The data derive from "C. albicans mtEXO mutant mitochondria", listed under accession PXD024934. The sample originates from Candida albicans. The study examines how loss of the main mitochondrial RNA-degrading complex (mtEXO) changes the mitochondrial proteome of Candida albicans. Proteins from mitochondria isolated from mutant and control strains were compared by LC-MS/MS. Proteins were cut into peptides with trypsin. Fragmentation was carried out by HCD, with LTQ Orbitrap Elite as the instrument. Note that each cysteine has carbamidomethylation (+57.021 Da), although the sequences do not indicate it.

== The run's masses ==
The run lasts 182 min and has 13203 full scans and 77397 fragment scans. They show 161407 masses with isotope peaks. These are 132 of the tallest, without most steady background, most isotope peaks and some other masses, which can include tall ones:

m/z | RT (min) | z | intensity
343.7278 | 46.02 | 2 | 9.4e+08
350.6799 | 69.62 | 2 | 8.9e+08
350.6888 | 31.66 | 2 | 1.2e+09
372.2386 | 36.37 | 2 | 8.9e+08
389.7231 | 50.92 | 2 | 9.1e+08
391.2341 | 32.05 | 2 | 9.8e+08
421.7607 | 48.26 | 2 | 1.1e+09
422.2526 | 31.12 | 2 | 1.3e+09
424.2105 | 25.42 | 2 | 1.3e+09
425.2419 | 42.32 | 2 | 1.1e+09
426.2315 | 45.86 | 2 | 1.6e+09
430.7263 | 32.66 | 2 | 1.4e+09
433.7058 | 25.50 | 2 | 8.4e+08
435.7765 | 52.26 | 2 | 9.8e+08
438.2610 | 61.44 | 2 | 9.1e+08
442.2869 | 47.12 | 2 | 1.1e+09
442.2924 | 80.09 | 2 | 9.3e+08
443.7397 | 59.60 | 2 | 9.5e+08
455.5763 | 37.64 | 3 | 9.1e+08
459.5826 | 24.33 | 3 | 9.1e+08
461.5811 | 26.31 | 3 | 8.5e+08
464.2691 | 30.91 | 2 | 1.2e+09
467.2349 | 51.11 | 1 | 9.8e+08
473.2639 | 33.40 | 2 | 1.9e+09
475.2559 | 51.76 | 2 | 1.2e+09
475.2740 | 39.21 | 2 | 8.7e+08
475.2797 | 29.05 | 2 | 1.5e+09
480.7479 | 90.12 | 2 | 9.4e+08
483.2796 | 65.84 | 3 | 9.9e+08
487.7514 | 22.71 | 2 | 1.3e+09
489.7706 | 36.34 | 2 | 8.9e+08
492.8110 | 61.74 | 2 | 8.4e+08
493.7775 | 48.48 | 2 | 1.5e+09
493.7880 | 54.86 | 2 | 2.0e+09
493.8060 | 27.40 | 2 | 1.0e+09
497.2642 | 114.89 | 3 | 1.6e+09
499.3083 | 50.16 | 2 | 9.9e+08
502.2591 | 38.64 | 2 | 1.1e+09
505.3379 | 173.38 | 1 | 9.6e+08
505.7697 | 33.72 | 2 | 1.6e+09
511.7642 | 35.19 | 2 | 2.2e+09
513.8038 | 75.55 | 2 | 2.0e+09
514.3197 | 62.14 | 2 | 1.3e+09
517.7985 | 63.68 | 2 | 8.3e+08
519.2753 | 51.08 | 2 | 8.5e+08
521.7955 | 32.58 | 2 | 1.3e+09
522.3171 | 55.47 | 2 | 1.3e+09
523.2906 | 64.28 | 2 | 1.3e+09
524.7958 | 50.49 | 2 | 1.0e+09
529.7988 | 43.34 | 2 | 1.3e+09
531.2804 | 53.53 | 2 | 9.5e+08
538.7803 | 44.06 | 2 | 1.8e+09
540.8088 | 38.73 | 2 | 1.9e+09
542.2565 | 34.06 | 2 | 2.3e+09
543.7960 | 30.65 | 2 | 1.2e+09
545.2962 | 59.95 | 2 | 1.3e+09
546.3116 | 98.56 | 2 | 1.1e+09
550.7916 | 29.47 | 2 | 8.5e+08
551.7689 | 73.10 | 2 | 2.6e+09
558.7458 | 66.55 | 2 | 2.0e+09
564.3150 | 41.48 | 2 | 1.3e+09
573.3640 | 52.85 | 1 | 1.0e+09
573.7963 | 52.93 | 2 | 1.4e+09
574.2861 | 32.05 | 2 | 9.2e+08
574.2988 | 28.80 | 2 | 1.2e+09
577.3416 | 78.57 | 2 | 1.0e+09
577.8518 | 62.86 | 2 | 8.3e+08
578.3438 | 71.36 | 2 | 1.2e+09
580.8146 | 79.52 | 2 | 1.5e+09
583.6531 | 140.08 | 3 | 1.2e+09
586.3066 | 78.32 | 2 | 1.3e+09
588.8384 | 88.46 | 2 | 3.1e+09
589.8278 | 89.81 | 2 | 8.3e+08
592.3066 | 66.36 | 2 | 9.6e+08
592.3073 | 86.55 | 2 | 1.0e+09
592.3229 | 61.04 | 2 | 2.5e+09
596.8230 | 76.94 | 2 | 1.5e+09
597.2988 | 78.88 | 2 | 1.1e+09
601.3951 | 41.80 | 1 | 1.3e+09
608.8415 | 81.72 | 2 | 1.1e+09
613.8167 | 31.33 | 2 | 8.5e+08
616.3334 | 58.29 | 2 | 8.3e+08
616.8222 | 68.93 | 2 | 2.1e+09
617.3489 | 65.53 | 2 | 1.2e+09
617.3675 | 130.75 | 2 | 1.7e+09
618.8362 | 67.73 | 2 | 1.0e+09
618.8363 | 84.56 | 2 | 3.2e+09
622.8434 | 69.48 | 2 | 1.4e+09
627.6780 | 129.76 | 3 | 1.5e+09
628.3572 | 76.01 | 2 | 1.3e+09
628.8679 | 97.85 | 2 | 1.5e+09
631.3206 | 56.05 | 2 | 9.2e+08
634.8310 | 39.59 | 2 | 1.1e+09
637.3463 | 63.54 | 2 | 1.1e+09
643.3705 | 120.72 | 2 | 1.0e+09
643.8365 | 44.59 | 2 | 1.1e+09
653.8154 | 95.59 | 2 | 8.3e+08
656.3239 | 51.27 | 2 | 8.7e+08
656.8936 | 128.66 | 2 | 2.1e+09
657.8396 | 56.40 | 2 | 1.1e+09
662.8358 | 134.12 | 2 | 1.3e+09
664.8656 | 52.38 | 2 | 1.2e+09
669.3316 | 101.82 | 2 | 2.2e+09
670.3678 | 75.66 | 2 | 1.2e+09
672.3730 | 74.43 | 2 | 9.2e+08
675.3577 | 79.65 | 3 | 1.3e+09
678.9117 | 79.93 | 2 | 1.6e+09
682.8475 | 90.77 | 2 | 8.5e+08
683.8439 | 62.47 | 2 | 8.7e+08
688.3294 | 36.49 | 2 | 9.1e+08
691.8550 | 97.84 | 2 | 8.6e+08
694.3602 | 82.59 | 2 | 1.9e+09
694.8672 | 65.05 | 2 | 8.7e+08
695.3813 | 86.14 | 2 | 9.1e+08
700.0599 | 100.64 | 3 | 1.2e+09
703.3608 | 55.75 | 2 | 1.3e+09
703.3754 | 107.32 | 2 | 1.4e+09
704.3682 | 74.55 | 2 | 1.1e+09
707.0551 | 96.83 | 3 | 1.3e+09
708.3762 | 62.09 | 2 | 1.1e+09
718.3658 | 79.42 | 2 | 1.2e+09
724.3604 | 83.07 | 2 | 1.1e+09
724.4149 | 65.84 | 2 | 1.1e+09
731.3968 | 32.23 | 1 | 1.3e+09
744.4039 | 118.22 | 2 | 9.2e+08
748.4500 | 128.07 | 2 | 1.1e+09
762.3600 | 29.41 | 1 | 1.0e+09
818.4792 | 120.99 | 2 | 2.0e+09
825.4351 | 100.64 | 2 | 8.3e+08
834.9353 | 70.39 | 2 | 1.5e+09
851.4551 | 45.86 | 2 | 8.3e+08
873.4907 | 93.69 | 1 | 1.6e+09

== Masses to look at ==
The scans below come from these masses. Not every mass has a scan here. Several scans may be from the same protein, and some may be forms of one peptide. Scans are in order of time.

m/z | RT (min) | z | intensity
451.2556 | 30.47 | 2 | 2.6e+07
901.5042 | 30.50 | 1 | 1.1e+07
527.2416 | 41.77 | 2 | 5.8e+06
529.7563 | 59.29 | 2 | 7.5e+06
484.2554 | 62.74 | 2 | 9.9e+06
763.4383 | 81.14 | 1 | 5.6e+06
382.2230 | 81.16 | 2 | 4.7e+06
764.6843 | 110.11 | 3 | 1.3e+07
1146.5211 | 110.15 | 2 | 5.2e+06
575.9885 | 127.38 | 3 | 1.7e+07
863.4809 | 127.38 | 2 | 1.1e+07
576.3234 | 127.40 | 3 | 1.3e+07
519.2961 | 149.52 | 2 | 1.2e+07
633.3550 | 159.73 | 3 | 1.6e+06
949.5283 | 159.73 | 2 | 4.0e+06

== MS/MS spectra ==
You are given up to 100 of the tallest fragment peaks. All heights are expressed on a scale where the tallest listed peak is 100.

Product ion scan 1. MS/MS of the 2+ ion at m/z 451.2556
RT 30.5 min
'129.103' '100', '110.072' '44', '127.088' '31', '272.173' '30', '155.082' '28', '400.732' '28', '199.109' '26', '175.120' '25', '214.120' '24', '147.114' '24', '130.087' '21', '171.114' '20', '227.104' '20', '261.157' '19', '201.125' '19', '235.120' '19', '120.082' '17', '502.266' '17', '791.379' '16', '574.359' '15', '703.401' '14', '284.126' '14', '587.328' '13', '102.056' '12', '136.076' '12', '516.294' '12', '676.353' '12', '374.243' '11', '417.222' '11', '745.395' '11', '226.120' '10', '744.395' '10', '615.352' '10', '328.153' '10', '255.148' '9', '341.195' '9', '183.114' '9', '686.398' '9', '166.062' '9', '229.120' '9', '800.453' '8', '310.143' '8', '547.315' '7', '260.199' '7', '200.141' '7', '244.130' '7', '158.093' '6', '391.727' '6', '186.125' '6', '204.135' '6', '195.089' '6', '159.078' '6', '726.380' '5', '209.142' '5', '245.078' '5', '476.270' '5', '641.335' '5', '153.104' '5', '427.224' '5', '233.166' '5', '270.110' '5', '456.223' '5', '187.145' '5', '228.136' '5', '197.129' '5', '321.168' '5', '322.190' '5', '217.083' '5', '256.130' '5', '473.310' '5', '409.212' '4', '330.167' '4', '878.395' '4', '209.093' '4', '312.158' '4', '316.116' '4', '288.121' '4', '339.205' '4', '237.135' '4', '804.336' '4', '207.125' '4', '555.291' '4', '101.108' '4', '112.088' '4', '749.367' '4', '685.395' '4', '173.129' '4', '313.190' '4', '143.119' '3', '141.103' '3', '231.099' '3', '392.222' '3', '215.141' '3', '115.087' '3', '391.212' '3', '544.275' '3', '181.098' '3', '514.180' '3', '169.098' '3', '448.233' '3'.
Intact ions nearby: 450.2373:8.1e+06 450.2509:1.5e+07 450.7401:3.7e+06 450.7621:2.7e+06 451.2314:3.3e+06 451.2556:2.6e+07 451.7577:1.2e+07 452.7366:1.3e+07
Labelled peaks: 101.108 = immonium K | 102.056 = immonium E | 129.103 = y1-H2O | 130.087 = y1-NH3 | 147.114 = y1 | 171.114 = a2 | 181.098 = b2-H2O | 199.109 = b2 | 244.130 = y2-NH3 | 261.157 = y2 | 310.143 = b3-H2O | 312.158 = internal-ETV-H2O | 328.153 = b3 | 330.167 = internal-ETV | 374.243 = y3 | 391.727 = y7-H2O^2+ | 392.222 = y7-NH3^2+ | 400.732 = y7^2+ | 427.224 = internal-PETV | 473.310 = y4 | 574.359 = y5 | 685.395 = y6-H2O | 703.401 = y6 | 800.453 = y7
Peptide: TPETVLNK
Match confidence: 99%
Source protein: ABC1 atypical kinase-like domain-containing protein (CAALFM_C402160CA, A0A1D8PLH5)
Likely also present: GPEITEPR, charge 2, m/z 449.74; its peaks: 155.082 = b2 | 175.120 = y1 | 272.173 = y2 | 284.126 = b3 | 502.266 = y4 | 615.352 = y5 | 744.395 = y6

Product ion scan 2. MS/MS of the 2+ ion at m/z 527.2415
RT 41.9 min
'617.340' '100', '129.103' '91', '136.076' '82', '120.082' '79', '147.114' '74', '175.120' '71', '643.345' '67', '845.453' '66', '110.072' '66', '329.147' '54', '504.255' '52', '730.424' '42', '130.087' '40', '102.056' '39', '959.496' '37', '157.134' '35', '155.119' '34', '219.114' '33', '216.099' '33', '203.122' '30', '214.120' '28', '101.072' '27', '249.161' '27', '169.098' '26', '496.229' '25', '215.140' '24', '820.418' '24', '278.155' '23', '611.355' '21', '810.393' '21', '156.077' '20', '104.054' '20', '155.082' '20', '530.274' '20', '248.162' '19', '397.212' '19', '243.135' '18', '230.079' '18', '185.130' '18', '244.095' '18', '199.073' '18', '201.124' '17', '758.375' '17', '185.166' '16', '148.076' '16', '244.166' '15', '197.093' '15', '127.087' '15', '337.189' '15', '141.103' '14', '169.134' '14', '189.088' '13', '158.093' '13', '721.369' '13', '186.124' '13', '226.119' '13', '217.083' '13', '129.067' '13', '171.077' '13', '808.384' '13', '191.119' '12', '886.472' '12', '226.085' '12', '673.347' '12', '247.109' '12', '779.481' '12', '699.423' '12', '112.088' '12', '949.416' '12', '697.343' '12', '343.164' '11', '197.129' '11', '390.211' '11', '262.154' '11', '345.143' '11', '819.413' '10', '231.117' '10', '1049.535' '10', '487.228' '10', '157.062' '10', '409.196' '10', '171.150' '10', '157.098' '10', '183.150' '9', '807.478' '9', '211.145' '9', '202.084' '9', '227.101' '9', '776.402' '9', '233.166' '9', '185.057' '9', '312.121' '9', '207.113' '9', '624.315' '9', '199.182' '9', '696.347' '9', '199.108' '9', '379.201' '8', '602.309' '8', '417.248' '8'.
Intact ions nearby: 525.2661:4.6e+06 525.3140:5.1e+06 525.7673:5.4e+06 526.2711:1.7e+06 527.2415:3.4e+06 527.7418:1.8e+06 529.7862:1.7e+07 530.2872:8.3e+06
Labelled peaks: 102.056 = immonium E | 104.054 = immonium M | 129.103 = y1-H2O | 130.087 = y1-NH3 | 147.114 = y1 | 216.099 = a2 | 226.085 = b2-H2O | 244.095 = b2 | 278.155 = y2 | 409.196 = y3 | 496.229 = y4 | 696.347 = y6 | 810.393 = y7
Peptide: NENSLSMMK
Match confidence: 90%
Source protein: ABC1 atypical kinase-like domain-containing protein (CAALFM_C402160CA, A0A1D8PLH5)

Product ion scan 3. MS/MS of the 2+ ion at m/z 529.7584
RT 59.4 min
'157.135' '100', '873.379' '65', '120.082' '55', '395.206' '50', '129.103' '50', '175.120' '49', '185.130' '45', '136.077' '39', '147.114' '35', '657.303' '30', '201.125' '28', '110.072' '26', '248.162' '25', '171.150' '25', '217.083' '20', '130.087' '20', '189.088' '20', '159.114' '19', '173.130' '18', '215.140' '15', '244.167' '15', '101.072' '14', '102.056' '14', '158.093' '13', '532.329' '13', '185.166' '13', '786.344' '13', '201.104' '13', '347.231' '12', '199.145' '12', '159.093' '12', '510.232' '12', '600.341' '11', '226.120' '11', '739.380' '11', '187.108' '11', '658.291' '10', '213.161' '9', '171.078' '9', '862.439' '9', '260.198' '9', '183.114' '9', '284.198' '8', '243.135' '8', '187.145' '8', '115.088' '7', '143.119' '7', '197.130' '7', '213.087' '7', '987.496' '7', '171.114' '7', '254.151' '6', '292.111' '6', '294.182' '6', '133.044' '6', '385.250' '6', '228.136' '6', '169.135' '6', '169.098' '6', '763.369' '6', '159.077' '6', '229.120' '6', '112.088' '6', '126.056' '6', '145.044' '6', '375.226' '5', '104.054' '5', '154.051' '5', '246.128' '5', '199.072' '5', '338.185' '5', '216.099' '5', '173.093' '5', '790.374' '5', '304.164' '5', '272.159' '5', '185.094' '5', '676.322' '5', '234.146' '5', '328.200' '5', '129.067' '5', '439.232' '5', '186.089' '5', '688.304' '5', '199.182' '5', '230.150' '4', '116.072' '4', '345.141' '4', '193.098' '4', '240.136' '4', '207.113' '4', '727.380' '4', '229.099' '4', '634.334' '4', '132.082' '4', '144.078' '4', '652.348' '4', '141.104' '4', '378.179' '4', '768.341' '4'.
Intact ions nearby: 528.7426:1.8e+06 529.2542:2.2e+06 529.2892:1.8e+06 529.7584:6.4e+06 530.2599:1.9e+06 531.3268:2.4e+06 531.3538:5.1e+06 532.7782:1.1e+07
Labelled peaks: 102.056 = immonium E | 112.088 = immonium R-NH3 | 120.082 = immonium F | 136.077 = immonium Y | 157.135 = a2 | 158.093 = y1-NH3 | 175.120 = y1 | 185.130 = b2 | 244.167 = a3 | 254.151 = b3-H2O | 272.159 = b3 | 338.185 = y2 | 378.179 = y3-NH3 | 395.206 = y3 | 510.232 = y4 | 657.303 = y5 | 768.341 = y6-H2O | 786.344 = y6 | 873.379 = y7
Peptide: ALSEFDGYR isolated at M+1
Match confidence: 99%
Source protein: ABC1 atypical kinase-like domain-containing protein (CAALFM_C402160CA, A0A1D8PLH5)

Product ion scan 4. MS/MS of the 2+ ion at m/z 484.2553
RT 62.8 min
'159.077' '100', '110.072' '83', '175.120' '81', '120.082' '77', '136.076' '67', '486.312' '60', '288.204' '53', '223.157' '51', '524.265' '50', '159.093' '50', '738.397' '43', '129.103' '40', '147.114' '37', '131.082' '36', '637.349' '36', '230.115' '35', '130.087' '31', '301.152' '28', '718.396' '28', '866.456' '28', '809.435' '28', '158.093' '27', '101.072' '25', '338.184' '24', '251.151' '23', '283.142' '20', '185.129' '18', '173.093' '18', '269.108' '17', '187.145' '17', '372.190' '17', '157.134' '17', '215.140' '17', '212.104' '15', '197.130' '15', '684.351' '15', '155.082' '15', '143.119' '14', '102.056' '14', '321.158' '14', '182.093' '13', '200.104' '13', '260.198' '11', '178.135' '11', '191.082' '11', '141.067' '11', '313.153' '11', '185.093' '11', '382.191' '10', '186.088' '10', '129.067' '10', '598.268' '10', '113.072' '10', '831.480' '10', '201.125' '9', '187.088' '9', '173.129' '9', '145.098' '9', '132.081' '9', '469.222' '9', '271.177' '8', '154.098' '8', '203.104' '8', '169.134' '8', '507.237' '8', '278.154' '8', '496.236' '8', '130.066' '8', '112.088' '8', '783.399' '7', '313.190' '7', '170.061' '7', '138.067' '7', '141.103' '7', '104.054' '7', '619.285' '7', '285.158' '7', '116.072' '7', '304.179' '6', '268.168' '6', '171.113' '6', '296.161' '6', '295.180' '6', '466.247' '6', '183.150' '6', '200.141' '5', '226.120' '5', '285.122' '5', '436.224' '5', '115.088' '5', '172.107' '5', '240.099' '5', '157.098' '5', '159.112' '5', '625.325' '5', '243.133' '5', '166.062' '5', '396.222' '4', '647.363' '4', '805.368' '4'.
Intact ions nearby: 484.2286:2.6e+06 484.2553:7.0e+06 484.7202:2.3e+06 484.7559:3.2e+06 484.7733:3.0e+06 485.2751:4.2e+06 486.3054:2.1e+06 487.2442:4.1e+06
Labelled peaks: 112.088 = immonium R-NH3 | 131.082 = a2 | 136.076 = immonium Y | 141.067 = b2-H2O | 158.093 = y1-NH3 | 159.077 = b2 | 159.093 = immonium W | 175.120 = y1 | 212.104 = b3-H2O | 230.115 = b3 | 313.153 = b4-H2O | 321.158 = y2-NH3 | 338.184 = y2 | 507.237 = y3-NH3 | 524.265 = y3 | 637.349 = y4 | 738.397 = y5 | 809.435 = y6 | 866.456 = y7
Peptide: TGATLWYR
Match confidence: 99%
Source protein: ABC1 atypical kinase-like domain-containing protein (CAALFM_C402160CA, A0A1D8PLH5)

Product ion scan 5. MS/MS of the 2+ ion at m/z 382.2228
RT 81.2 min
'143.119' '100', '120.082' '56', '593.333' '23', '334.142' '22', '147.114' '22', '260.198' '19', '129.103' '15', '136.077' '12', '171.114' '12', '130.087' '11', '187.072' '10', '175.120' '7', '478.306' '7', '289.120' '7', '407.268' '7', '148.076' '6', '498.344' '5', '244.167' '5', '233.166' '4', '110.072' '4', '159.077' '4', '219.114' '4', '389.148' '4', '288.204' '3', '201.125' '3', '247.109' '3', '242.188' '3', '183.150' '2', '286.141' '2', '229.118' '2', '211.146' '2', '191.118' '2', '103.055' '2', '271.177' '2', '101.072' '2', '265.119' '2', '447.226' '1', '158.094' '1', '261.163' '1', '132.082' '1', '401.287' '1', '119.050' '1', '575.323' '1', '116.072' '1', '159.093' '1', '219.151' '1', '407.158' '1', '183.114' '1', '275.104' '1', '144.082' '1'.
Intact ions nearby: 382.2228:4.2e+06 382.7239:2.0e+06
Labelled peaks: 120.082 = immonium F | 129.103 = y1-H2O | 130.087 = y1-NH3 | 143.119 = a2 | 147.114 = y1 | 159.077 = internal-DA-CO | 171.114 = b2 | 187.072 = internal-DA | 191.118 = internal-AF-CO | 201.125 = internal-LD-CO | 219.114 = internal-AF | 229.118 = internal-LD | 233.166 = internal-FL-CO | 242.188 = y2-H2O | 260.198 = y2 | 261.163 = internal-FL | 286.141 = b3 | 334.142 = internal-DAF | 407.268 = y3 | 447.226 = internal-LDAF | 478.306 = y4 | 575.323 = y5-H2O | 593.333 = y5
Peptide: GLDAFLK
Match confidence: 99%
Source protein: ABC1 atypical kinase-like domain-containing protein (CAALFM_C402160CA, A0A1D8PLH5)

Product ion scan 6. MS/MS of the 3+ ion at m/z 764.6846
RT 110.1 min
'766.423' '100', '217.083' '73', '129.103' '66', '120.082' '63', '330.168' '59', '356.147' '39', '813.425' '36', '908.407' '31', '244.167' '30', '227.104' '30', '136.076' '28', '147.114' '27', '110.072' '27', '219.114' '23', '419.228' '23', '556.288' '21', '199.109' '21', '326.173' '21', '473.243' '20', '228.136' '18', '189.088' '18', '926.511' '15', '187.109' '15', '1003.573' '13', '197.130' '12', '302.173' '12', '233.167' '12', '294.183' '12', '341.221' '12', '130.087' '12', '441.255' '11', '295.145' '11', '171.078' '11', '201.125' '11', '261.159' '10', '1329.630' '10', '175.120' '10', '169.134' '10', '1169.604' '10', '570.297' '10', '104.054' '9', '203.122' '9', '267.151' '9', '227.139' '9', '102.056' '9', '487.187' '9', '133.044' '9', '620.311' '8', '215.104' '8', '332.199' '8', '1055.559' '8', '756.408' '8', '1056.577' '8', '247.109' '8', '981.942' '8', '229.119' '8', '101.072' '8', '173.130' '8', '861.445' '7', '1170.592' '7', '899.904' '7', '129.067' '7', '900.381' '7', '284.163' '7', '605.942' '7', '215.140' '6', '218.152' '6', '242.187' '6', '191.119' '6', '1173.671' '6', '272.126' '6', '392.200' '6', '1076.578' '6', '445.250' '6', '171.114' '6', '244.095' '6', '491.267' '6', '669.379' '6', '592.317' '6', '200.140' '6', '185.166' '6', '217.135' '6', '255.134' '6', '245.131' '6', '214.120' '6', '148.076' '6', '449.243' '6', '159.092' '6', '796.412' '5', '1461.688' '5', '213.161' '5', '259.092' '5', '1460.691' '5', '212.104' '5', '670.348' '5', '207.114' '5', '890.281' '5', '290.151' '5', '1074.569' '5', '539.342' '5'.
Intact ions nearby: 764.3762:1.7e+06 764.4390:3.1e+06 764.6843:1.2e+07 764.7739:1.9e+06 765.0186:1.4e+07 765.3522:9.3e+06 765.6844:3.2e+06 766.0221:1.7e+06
Labelled peaks: 102.056 = immonium E | 104.054 = immonium M | 110.072 = immonium H | 120.082 = immonium F | 129.103 = y1-H2O | 130.087 = y1-NH3 | 133.044 = immonium C(cam) | 147.114 = y1 | 189.088 = a2 | 200.140 = y2-H2O | 201.125 = y2-NH3 | 217.083 = b2 | 218.152 = y2 | 302.173 = a3 | 330.168 = b3 | 332.199 = y3 | 356.147 = internal-PEE | 419.228 = y4 | 473.243 = internal-DIFP | 487.187 = internal-PEEM | 556.288 = y5 | 669.379 = y6 | 756.408 = y7 | 813.425 = y8 | 899.904 = y16-NH3^2+ | 908.407 = y16^2+ | 926.511 = y9 | 981.942 = y17^2+ | 1055.559 = y10 | 1169.604 = y11 | 1329.630 = y12
Peptide: TDIFPEEMCNELGSLHSNAK
Match confidence: 99%
Source protein: ABC1 atypical kinase-like domain-containing protein (CAALFM_C402160CA, A0A1D8PLH5)

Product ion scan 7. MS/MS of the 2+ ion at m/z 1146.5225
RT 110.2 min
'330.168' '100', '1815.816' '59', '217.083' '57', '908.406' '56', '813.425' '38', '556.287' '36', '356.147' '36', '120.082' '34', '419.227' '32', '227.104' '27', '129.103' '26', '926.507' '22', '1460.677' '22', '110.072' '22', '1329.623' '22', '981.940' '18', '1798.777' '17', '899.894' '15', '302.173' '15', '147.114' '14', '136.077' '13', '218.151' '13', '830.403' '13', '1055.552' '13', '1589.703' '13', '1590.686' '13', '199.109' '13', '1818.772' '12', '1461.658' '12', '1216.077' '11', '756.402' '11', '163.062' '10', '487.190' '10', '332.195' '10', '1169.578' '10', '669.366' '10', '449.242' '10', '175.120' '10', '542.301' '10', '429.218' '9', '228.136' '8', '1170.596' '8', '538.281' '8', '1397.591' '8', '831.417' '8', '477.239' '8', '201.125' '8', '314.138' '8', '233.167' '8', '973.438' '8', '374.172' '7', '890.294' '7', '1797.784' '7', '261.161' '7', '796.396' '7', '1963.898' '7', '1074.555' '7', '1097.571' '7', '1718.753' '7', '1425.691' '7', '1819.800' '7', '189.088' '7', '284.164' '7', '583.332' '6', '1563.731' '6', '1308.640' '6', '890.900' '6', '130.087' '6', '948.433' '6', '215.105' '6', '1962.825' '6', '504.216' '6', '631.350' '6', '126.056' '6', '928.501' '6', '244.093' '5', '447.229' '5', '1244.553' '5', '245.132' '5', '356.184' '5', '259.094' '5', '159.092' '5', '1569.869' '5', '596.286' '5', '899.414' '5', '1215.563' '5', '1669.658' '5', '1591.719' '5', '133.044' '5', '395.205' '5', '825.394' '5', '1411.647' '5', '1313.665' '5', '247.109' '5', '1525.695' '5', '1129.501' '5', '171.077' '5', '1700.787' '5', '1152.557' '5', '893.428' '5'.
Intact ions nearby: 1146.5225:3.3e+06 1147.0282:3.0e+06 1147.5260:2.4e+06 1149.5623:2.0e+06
The same neutral mass as scan 6, at another charge and at about the same time. Shared peaks include scan 6's y6, y7, y8, y9, y10, y12, y16^2+ and y17^2+.
Labelled peaks: 110.072 = immonium H | 120.082 = immonium F | 129.103 = y1-H2O | 130.087 = y1-NH3 | 133.044 = immonium C(cam) | 147.114 = y1 | 189.088 = a2 | 199.109 = internal-PE-CO | 201.125 = y2-NH3 | 217.083 = b2 | 218.151 = y2 | 227.104 = internal-PE | 233.167 = internal-IF-CO | 244.093 = internal-NE | 259.094 = internal-EE | 261.161 = internal-IF | 302.173 = a3 | 330.168 = b3 | 332.195 = y3 | 356.147 = internal-PEE | 374.172 = internal-FPE | 395.205 = internal-GSLH | 419.227 = y4 | 449.242 = a4 | 477.239 = b4 | 487.190 = internal-PEEM | 538.281 = y5-H2O | 556.287 = y5 | 669.366 = y6 | 756.402 = y7 | 796.396 = y8-NH3 | 813.425 = y8 | 899.414 = y16-H2O^2+ | 899.894 = y16-NH3^2+ | 908.406 = y16^2+ | 926.507 = y9 | 973.438 = y17-NH3^2+ | 981.940 = y17^2+ | 1055.552 = y10 | 1152.557 = y11-NH3 | 1329.623 = y12 | 1460.677 = y13 | 1589.703 = y14 | 1718.753 = y15 | 1797.784 = y16-H2O | 1798.777 = y16-NH3 | 1815.816 = y16
Peptide: TDIFPEEMCNELGSLHSNAK
Match confidence: 99%
Source protein: ABC1 atypical kinase-like domain-containing protein (CAALFM_C402160CA, A0A1D8PLH5)

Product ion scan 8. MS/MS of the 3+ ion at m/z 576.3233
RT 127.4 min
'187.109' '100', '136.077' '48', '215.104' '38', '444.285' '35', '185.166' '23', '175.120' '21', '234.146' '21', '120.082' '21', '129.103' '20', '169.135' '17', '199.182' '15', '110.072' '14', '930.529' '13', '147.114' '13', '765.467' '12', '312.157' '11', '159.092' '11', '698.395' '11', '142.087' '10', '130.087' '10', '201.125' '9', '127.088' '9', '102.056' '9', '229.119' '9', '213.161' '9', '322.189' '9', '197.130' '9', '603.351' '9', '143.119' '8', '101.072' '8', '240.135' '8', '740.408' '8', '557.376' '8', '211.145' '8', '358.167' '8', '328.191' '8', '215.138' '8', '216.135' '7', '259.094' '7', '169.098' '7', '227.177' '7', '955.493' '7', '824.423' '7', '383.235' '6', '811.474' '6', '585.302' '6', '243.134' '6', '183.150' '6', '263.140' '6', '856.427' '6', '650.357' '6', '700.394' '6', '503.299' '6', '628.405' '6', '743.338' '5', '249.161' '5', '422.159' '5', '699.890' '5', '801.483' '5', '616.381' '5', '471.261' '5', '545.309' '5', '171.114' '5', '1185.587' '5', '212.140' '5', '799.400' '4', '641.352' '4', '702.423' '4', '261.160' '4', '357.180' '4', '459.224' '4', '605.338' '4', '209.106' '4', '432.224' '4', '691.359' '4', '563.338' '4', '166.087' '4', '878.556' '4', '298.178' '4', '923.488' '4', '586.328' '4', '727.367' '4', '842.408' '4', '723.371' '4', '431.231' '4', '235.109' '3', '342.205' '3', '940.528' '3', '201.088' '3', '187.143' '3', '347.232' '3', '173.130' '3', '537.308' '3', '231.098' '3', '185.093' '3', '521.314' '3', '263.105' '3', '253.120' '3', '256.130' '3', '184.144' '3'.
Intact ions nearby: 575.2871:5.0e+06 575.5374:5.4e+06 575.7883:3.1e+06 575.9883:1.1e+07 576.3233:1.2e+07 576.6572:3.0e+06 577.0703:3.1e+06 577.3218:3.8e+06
Labelled peaks: 102.056 = immonium E | 110.072 = immonium H | 129.103 = y1-H2O | 130.087 = y1-NH3 | 136.077 = immonium Y | 147.114 = y1 | 173.130 = internal-LS-CO | 183.150 = internal-IP-CO | 185.166 = internal-VL-CO | 187.109 = a2 | 201.125 = internal-LS | 209.106 = internal-HA | 211.145 = internal-IP | 213.161 = internal-VL | 215.104 = b2 | 216.135 = y2-H2O | 229.119 = internal-VE | 231.098 = internal-EE-CO | 234.146 = y2 | 259.094 = internal-EE | 298.178 = internal-PLS | 322.189 = internal-IHA | 328.191 = b3 | 342.205 = internal-LVE | 347.232 = y3 | 358.167 = internal-VEE | 383.235 = y7^2+ | 422.159 = internal-EEY | 444.285 = y4 | 521.314 = y9^2+ | 557.376 = y5 | 585.302 = b10^2+ | 628.405 = y6 | 641.352 = y11-H2O^2+ | 650.357 = y11^2+ | 699.890 = y12^2+ | 700.394 = y12^2+ 13C | 765.467 = y7 | 878.556 = y8
Peptide: DVLVEEYIHAIPLSK isolated at M+1
Match confidence: 99%
Source protein: ABC1 atypical kinase-like domain-containing protein (CAALFM_C402160CA, A0A1D8PLH5)

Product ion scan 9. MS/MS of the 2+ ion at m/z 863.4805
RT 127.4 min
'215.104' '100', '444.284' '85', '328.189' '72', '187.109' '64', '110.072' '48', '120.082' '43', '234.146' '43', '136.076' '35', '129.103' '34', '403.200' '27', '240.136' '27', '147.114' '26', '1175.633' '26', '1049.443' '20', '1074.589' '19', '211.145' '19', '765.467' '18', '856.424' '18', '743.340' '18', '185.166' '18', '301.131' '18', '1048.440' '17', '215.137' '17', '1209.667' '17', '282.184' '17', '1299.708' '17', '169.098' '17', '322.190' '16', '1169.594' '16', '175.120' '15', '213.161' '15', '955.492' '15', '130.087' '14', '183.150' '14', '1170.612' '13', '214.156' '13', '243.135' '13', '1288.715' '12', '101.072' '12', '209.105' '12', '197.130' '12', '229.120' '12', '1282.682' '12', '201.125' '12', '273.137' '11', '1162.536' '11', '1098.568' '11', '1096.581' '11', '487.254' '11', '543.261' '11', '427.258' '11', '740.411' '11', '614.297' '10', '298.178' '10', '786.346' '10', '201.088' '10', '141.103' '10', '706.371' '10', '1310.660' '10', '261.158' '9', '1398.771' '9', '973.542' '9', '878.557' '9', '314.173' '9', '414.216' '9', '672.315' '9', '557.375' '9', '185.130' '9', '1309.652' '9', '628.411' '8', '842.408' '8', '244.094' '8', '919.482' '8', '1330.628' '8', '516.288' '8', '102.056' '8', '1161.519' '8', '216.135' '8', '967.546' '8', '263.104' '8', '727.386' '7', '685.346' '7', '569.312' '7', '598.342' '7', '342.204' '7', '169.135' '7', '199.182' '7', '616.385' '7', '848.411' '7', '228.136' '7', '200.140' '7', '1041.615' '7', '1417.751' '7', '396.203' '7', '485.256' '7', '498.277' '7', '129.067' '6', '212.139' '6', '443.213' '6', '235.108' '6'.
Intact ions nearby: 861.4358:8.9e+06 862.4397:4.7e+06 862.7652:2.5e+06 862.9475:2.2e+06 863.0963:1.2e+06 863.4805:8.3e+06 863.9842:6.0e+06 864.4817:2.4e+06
Labelled peaks: 102.056 = immonium E | 110.072 = immonium H | 129.103 = y1-H2O | 130.087 = y1-NH3 | 136.076 = immonium Y | 147.114 = y1 | 183.150 = internal-IP-CO | 185.130 = internal-AI | 185.166 = internal-VL-CO | 187.109 = a2 | 201.125 = internal-LS | 209.105 = internal-HA | 211.145 = internal-IP | 213.161 = internal-VL | 215.104 = b2 | 216.135 = y2-H2O | 229.120 = internal-VE | 234.146 = y2 | 282.184 = internal-AIP | 298.178 = internal-PLS | 322.190 = internal-IHA | 328.189 = b3 | 342.204 = internal-LVE | 414.216 = internal-YIH | 427.258 = b4 | 444.284 = y4 | 485.256 = internal-YIHA | 543.261 = internal-EYIH | 557.375 = y5 | 628.411 = y6 | 685.346 = b6 | 765.467 = y7 | 848.411 = b7 | 878.557 = y8 | 1041.615 = y9 | 1098.568 = b9 | 1169.594 = b10 | 1282.682 = b11 | 1299.708 = y11 | 1398.771 = y12
Peptide: DVLVEEYIHAIPLSK
Match confidence: 99%
Source protein: ABC1 atypical kinase-like domain-containing protein (CAALFM_C402160CA, A0A1D8PLH5)

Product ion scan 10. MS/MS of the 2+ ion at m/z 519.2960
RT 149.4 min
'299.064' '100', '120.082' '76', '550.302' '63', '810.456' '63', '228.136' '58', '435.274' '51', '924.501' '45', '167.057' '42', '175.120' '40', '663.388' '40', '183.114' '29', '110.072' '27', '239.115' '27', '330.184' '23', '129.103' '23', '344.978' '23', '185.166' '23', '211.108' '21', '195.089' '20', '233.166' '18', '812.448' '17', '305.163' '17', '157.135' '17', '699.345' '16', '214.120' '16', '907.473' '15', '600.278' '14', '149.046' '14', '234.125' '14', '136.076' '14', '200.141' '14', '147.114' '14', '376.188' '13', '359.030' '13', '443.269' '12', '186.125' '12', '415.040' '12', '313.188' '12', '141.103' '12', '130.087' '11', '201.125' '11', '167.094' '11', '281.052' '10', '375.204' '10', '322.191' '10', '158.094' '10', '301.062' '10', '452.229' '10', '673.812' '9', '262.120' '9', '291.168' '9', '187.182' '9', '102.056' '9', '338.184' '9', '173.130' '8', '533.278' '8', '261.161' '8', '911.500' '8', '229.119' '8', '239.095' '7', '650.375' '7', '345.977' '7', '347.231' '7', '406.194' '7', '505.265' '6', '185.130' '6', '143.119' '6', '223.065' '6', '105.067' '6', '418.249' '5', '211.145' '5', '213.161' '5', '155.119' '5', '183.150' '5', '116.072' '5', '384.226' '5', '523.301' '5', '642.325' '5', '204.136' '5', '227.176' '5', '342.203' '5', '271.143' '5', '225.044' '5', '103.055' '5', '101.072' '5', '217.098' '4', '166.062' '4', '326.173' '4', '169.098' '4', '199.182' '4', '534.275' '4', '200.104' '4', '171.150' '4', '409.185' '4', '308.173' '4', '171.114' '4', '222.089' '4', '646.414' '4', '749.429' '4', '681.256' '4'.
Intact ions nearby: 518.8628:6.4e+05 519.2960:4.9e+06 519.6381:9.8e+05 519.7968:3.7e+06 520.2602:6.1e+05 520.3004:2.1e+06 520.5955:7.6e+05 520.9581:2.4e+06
Labelled peaks: 120.082 = immonium F | 158.094 = y1-NH3 | 175.120 = y1 | 200.141 = a2 | 211.108 = b2-NH3 | 228.136 = b2 | 305.163 = y2-NH3 | 322.191 = y2 | 342.203 = internal-IDL | 375.204 = b3 | 376.188 = internal-FID | 418.249 = y3-NH3 | 435.274 = y3 | 533.278 = y4-NH3 | 550.302 = y4 | 663.388 = y5 | 810.456 = y6 | 907.473 = y7-NH3 | 924.501 = y7
Peptide: INFIDLFR
Match confidence: 99%
Source protein: ABC1 atypical kinase-like domain-containing protein (CAALFM_C402160CA, A0A1D8PLH5)

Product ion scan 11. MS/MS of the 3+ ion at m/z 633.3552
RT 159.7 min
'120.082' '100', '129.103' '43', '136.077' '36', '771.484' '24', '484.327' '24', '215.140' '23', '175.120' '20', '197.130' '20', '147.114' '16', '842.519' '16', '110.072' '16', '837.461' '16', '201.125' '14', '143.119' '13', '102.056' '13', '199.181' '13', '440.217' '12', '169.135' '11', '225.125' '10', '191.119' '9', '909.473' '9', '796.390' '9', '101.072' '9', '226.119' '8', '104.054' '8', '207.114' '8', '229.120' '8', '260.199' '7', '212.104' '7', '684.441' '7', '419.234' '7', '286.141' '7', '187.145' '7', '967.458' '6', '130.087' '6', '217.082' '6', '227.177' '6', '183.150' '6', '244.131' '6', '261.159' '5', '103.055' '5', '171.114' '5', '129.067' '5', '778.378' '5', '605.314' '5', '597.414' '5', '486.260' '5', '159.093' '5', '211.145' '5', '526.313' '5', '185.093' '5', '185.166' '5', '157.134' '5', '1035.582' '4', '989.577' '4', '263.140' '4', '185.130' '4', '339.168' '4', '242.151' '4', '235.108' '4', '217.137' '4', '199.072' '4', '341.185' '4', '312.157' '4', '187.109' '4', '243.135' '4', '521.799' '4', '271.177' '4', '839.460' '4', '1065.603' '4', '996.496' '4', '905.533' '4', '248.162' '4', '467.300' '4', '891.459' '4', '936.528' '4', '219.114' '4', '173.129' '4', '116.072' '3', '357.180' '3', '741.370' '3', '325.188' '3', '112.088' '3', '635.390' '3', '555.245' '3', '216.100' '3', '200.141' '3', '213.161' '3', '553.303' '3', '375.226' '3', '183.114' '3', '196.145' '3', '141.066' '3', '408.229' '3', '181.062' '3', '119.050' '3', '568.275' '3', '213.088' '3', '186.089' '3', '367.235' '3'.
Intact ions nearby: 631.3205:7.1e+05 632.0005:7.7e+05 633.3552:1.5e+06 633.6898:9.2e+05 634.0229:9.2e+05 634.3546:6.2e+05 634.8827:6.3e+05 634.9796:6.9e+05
Labelled peaks: 101.072 = a1 | 112.088 = immonium R-NH3 | 120.082 = immonium F | 175.120 = y1 | 225.125 = b2-NH3 | 242.151 = b2 | 271.177 = y2-NH3 | 325.188 = internal-PNL | 339.168 = b3-H2O | 357.180 = b3 | 419.234 = internal-LFAS | 440.217 = internal-LDPN | 467.300 = y4-NH3 | 484.327 = y4 | 553.303 = internal-PNLDL | 568.275 = b5 | 597.414 = y5 | 684.441 = y6 | 771.484 = y7 | 778.378 = b7-H2O | 796.390 = b7 | 842.519 = y8 | 891.459 = b8-H2O | 909.473 = b8 | 989.577 = y9
Peptide: QLDPNLDLFASSLPVLR
Match confidence: 99%
Source protein: ABC1 atypical kinase-like domain-containing protein (CAALFM_C402160CA, A0A1D8PLH5)

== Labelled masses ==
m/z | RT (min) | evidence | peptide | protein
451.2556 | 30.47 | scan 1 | TPETVLNK | ABC1 atypical kinase-like domain-containing protein (A0A1D8PLH5)
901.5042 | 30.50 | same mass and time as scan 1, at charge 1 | TPETVLNK | ABC1 atypical kinase-like domain-containing protein (A0A1D8PLH5)
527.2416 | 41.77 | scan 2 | NENSLSMMK | ABC1 atypical kinase-like domain-containing protein (A0A1D8PLH5)
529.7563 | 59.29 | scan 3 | ALSEFDGYR isolated at M+1 | ABC1 atypical kinase-like domain-containing protein (A0A1D8PLH5)
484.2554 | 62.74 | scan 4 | TGATLWYR | ABC1 atypical kinase-like domain-containing protein (A0A1D8PLH5)
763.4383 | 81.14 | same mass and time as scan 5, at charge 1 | GLDAFLK | ABC1 atypical kinase-like domain-containing protein (A0A1D8PLH5)
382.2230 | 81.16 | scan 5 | GLDAFLK | ABC1 atypical kinase-like domain-containing protein (A0A1D8PLH5)
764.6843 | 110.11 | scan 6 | TDIFPEEMCNELGSLHSNAK | ABC1 atypical kinase-like domain-containing protein (A0A1D8PLH5)
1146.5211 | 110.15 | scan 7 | TDIFPEEMCNELGSLHSNAK | ABC1 atypical kinase-like domain-containing protein (A0A1D8PLH5)
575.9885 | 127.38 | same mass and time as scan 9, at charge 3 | DVLVEEYIHAIPLSK | ABC1 atypical kinase-like domain-containing protein (A0A1D8PLH5)
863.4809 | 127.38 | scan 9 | DVLVEEYIHAIPLSK | ABC1 atypical kinase-like domain-containing protein (A0A1D8PLH5)
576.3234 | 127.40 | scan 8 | DVLVEEYIHAIPLSK isolated at M+1 | ABC1 atypical kinase-like domain-containing protein (A0A1D8PLH5)
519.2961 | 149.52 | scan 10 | INFIDLFR | ABC1 atypical kinase-like domain-containing protein (A0A1D8PLH5)
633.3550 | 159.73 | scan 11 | QLDPNLDLFASSLPVLR | ABC1 atypical kinase-like domain-containing protein (A0A1D8PLH5)
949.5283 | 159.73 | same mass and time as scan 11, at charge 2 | QLDPNLDLFASSLPVLR | ABC1 atypical kinase-like domain-containing protein (A0A1D8PLH5)

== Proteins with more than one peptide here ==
- Scans 1, 2, 3, 4, 5, 6, 7, 8, 9, 10 and 11: 9 peptides of ABC1 atypical kinase-like domain-containing protein (CAALFM_C402160CA, A0A1D8PLH5). These scans cover residues 169-176, 200-219, 398-412, 432-438, 532-548, 559-566, 630-646 and 660-668 of its 699 residues.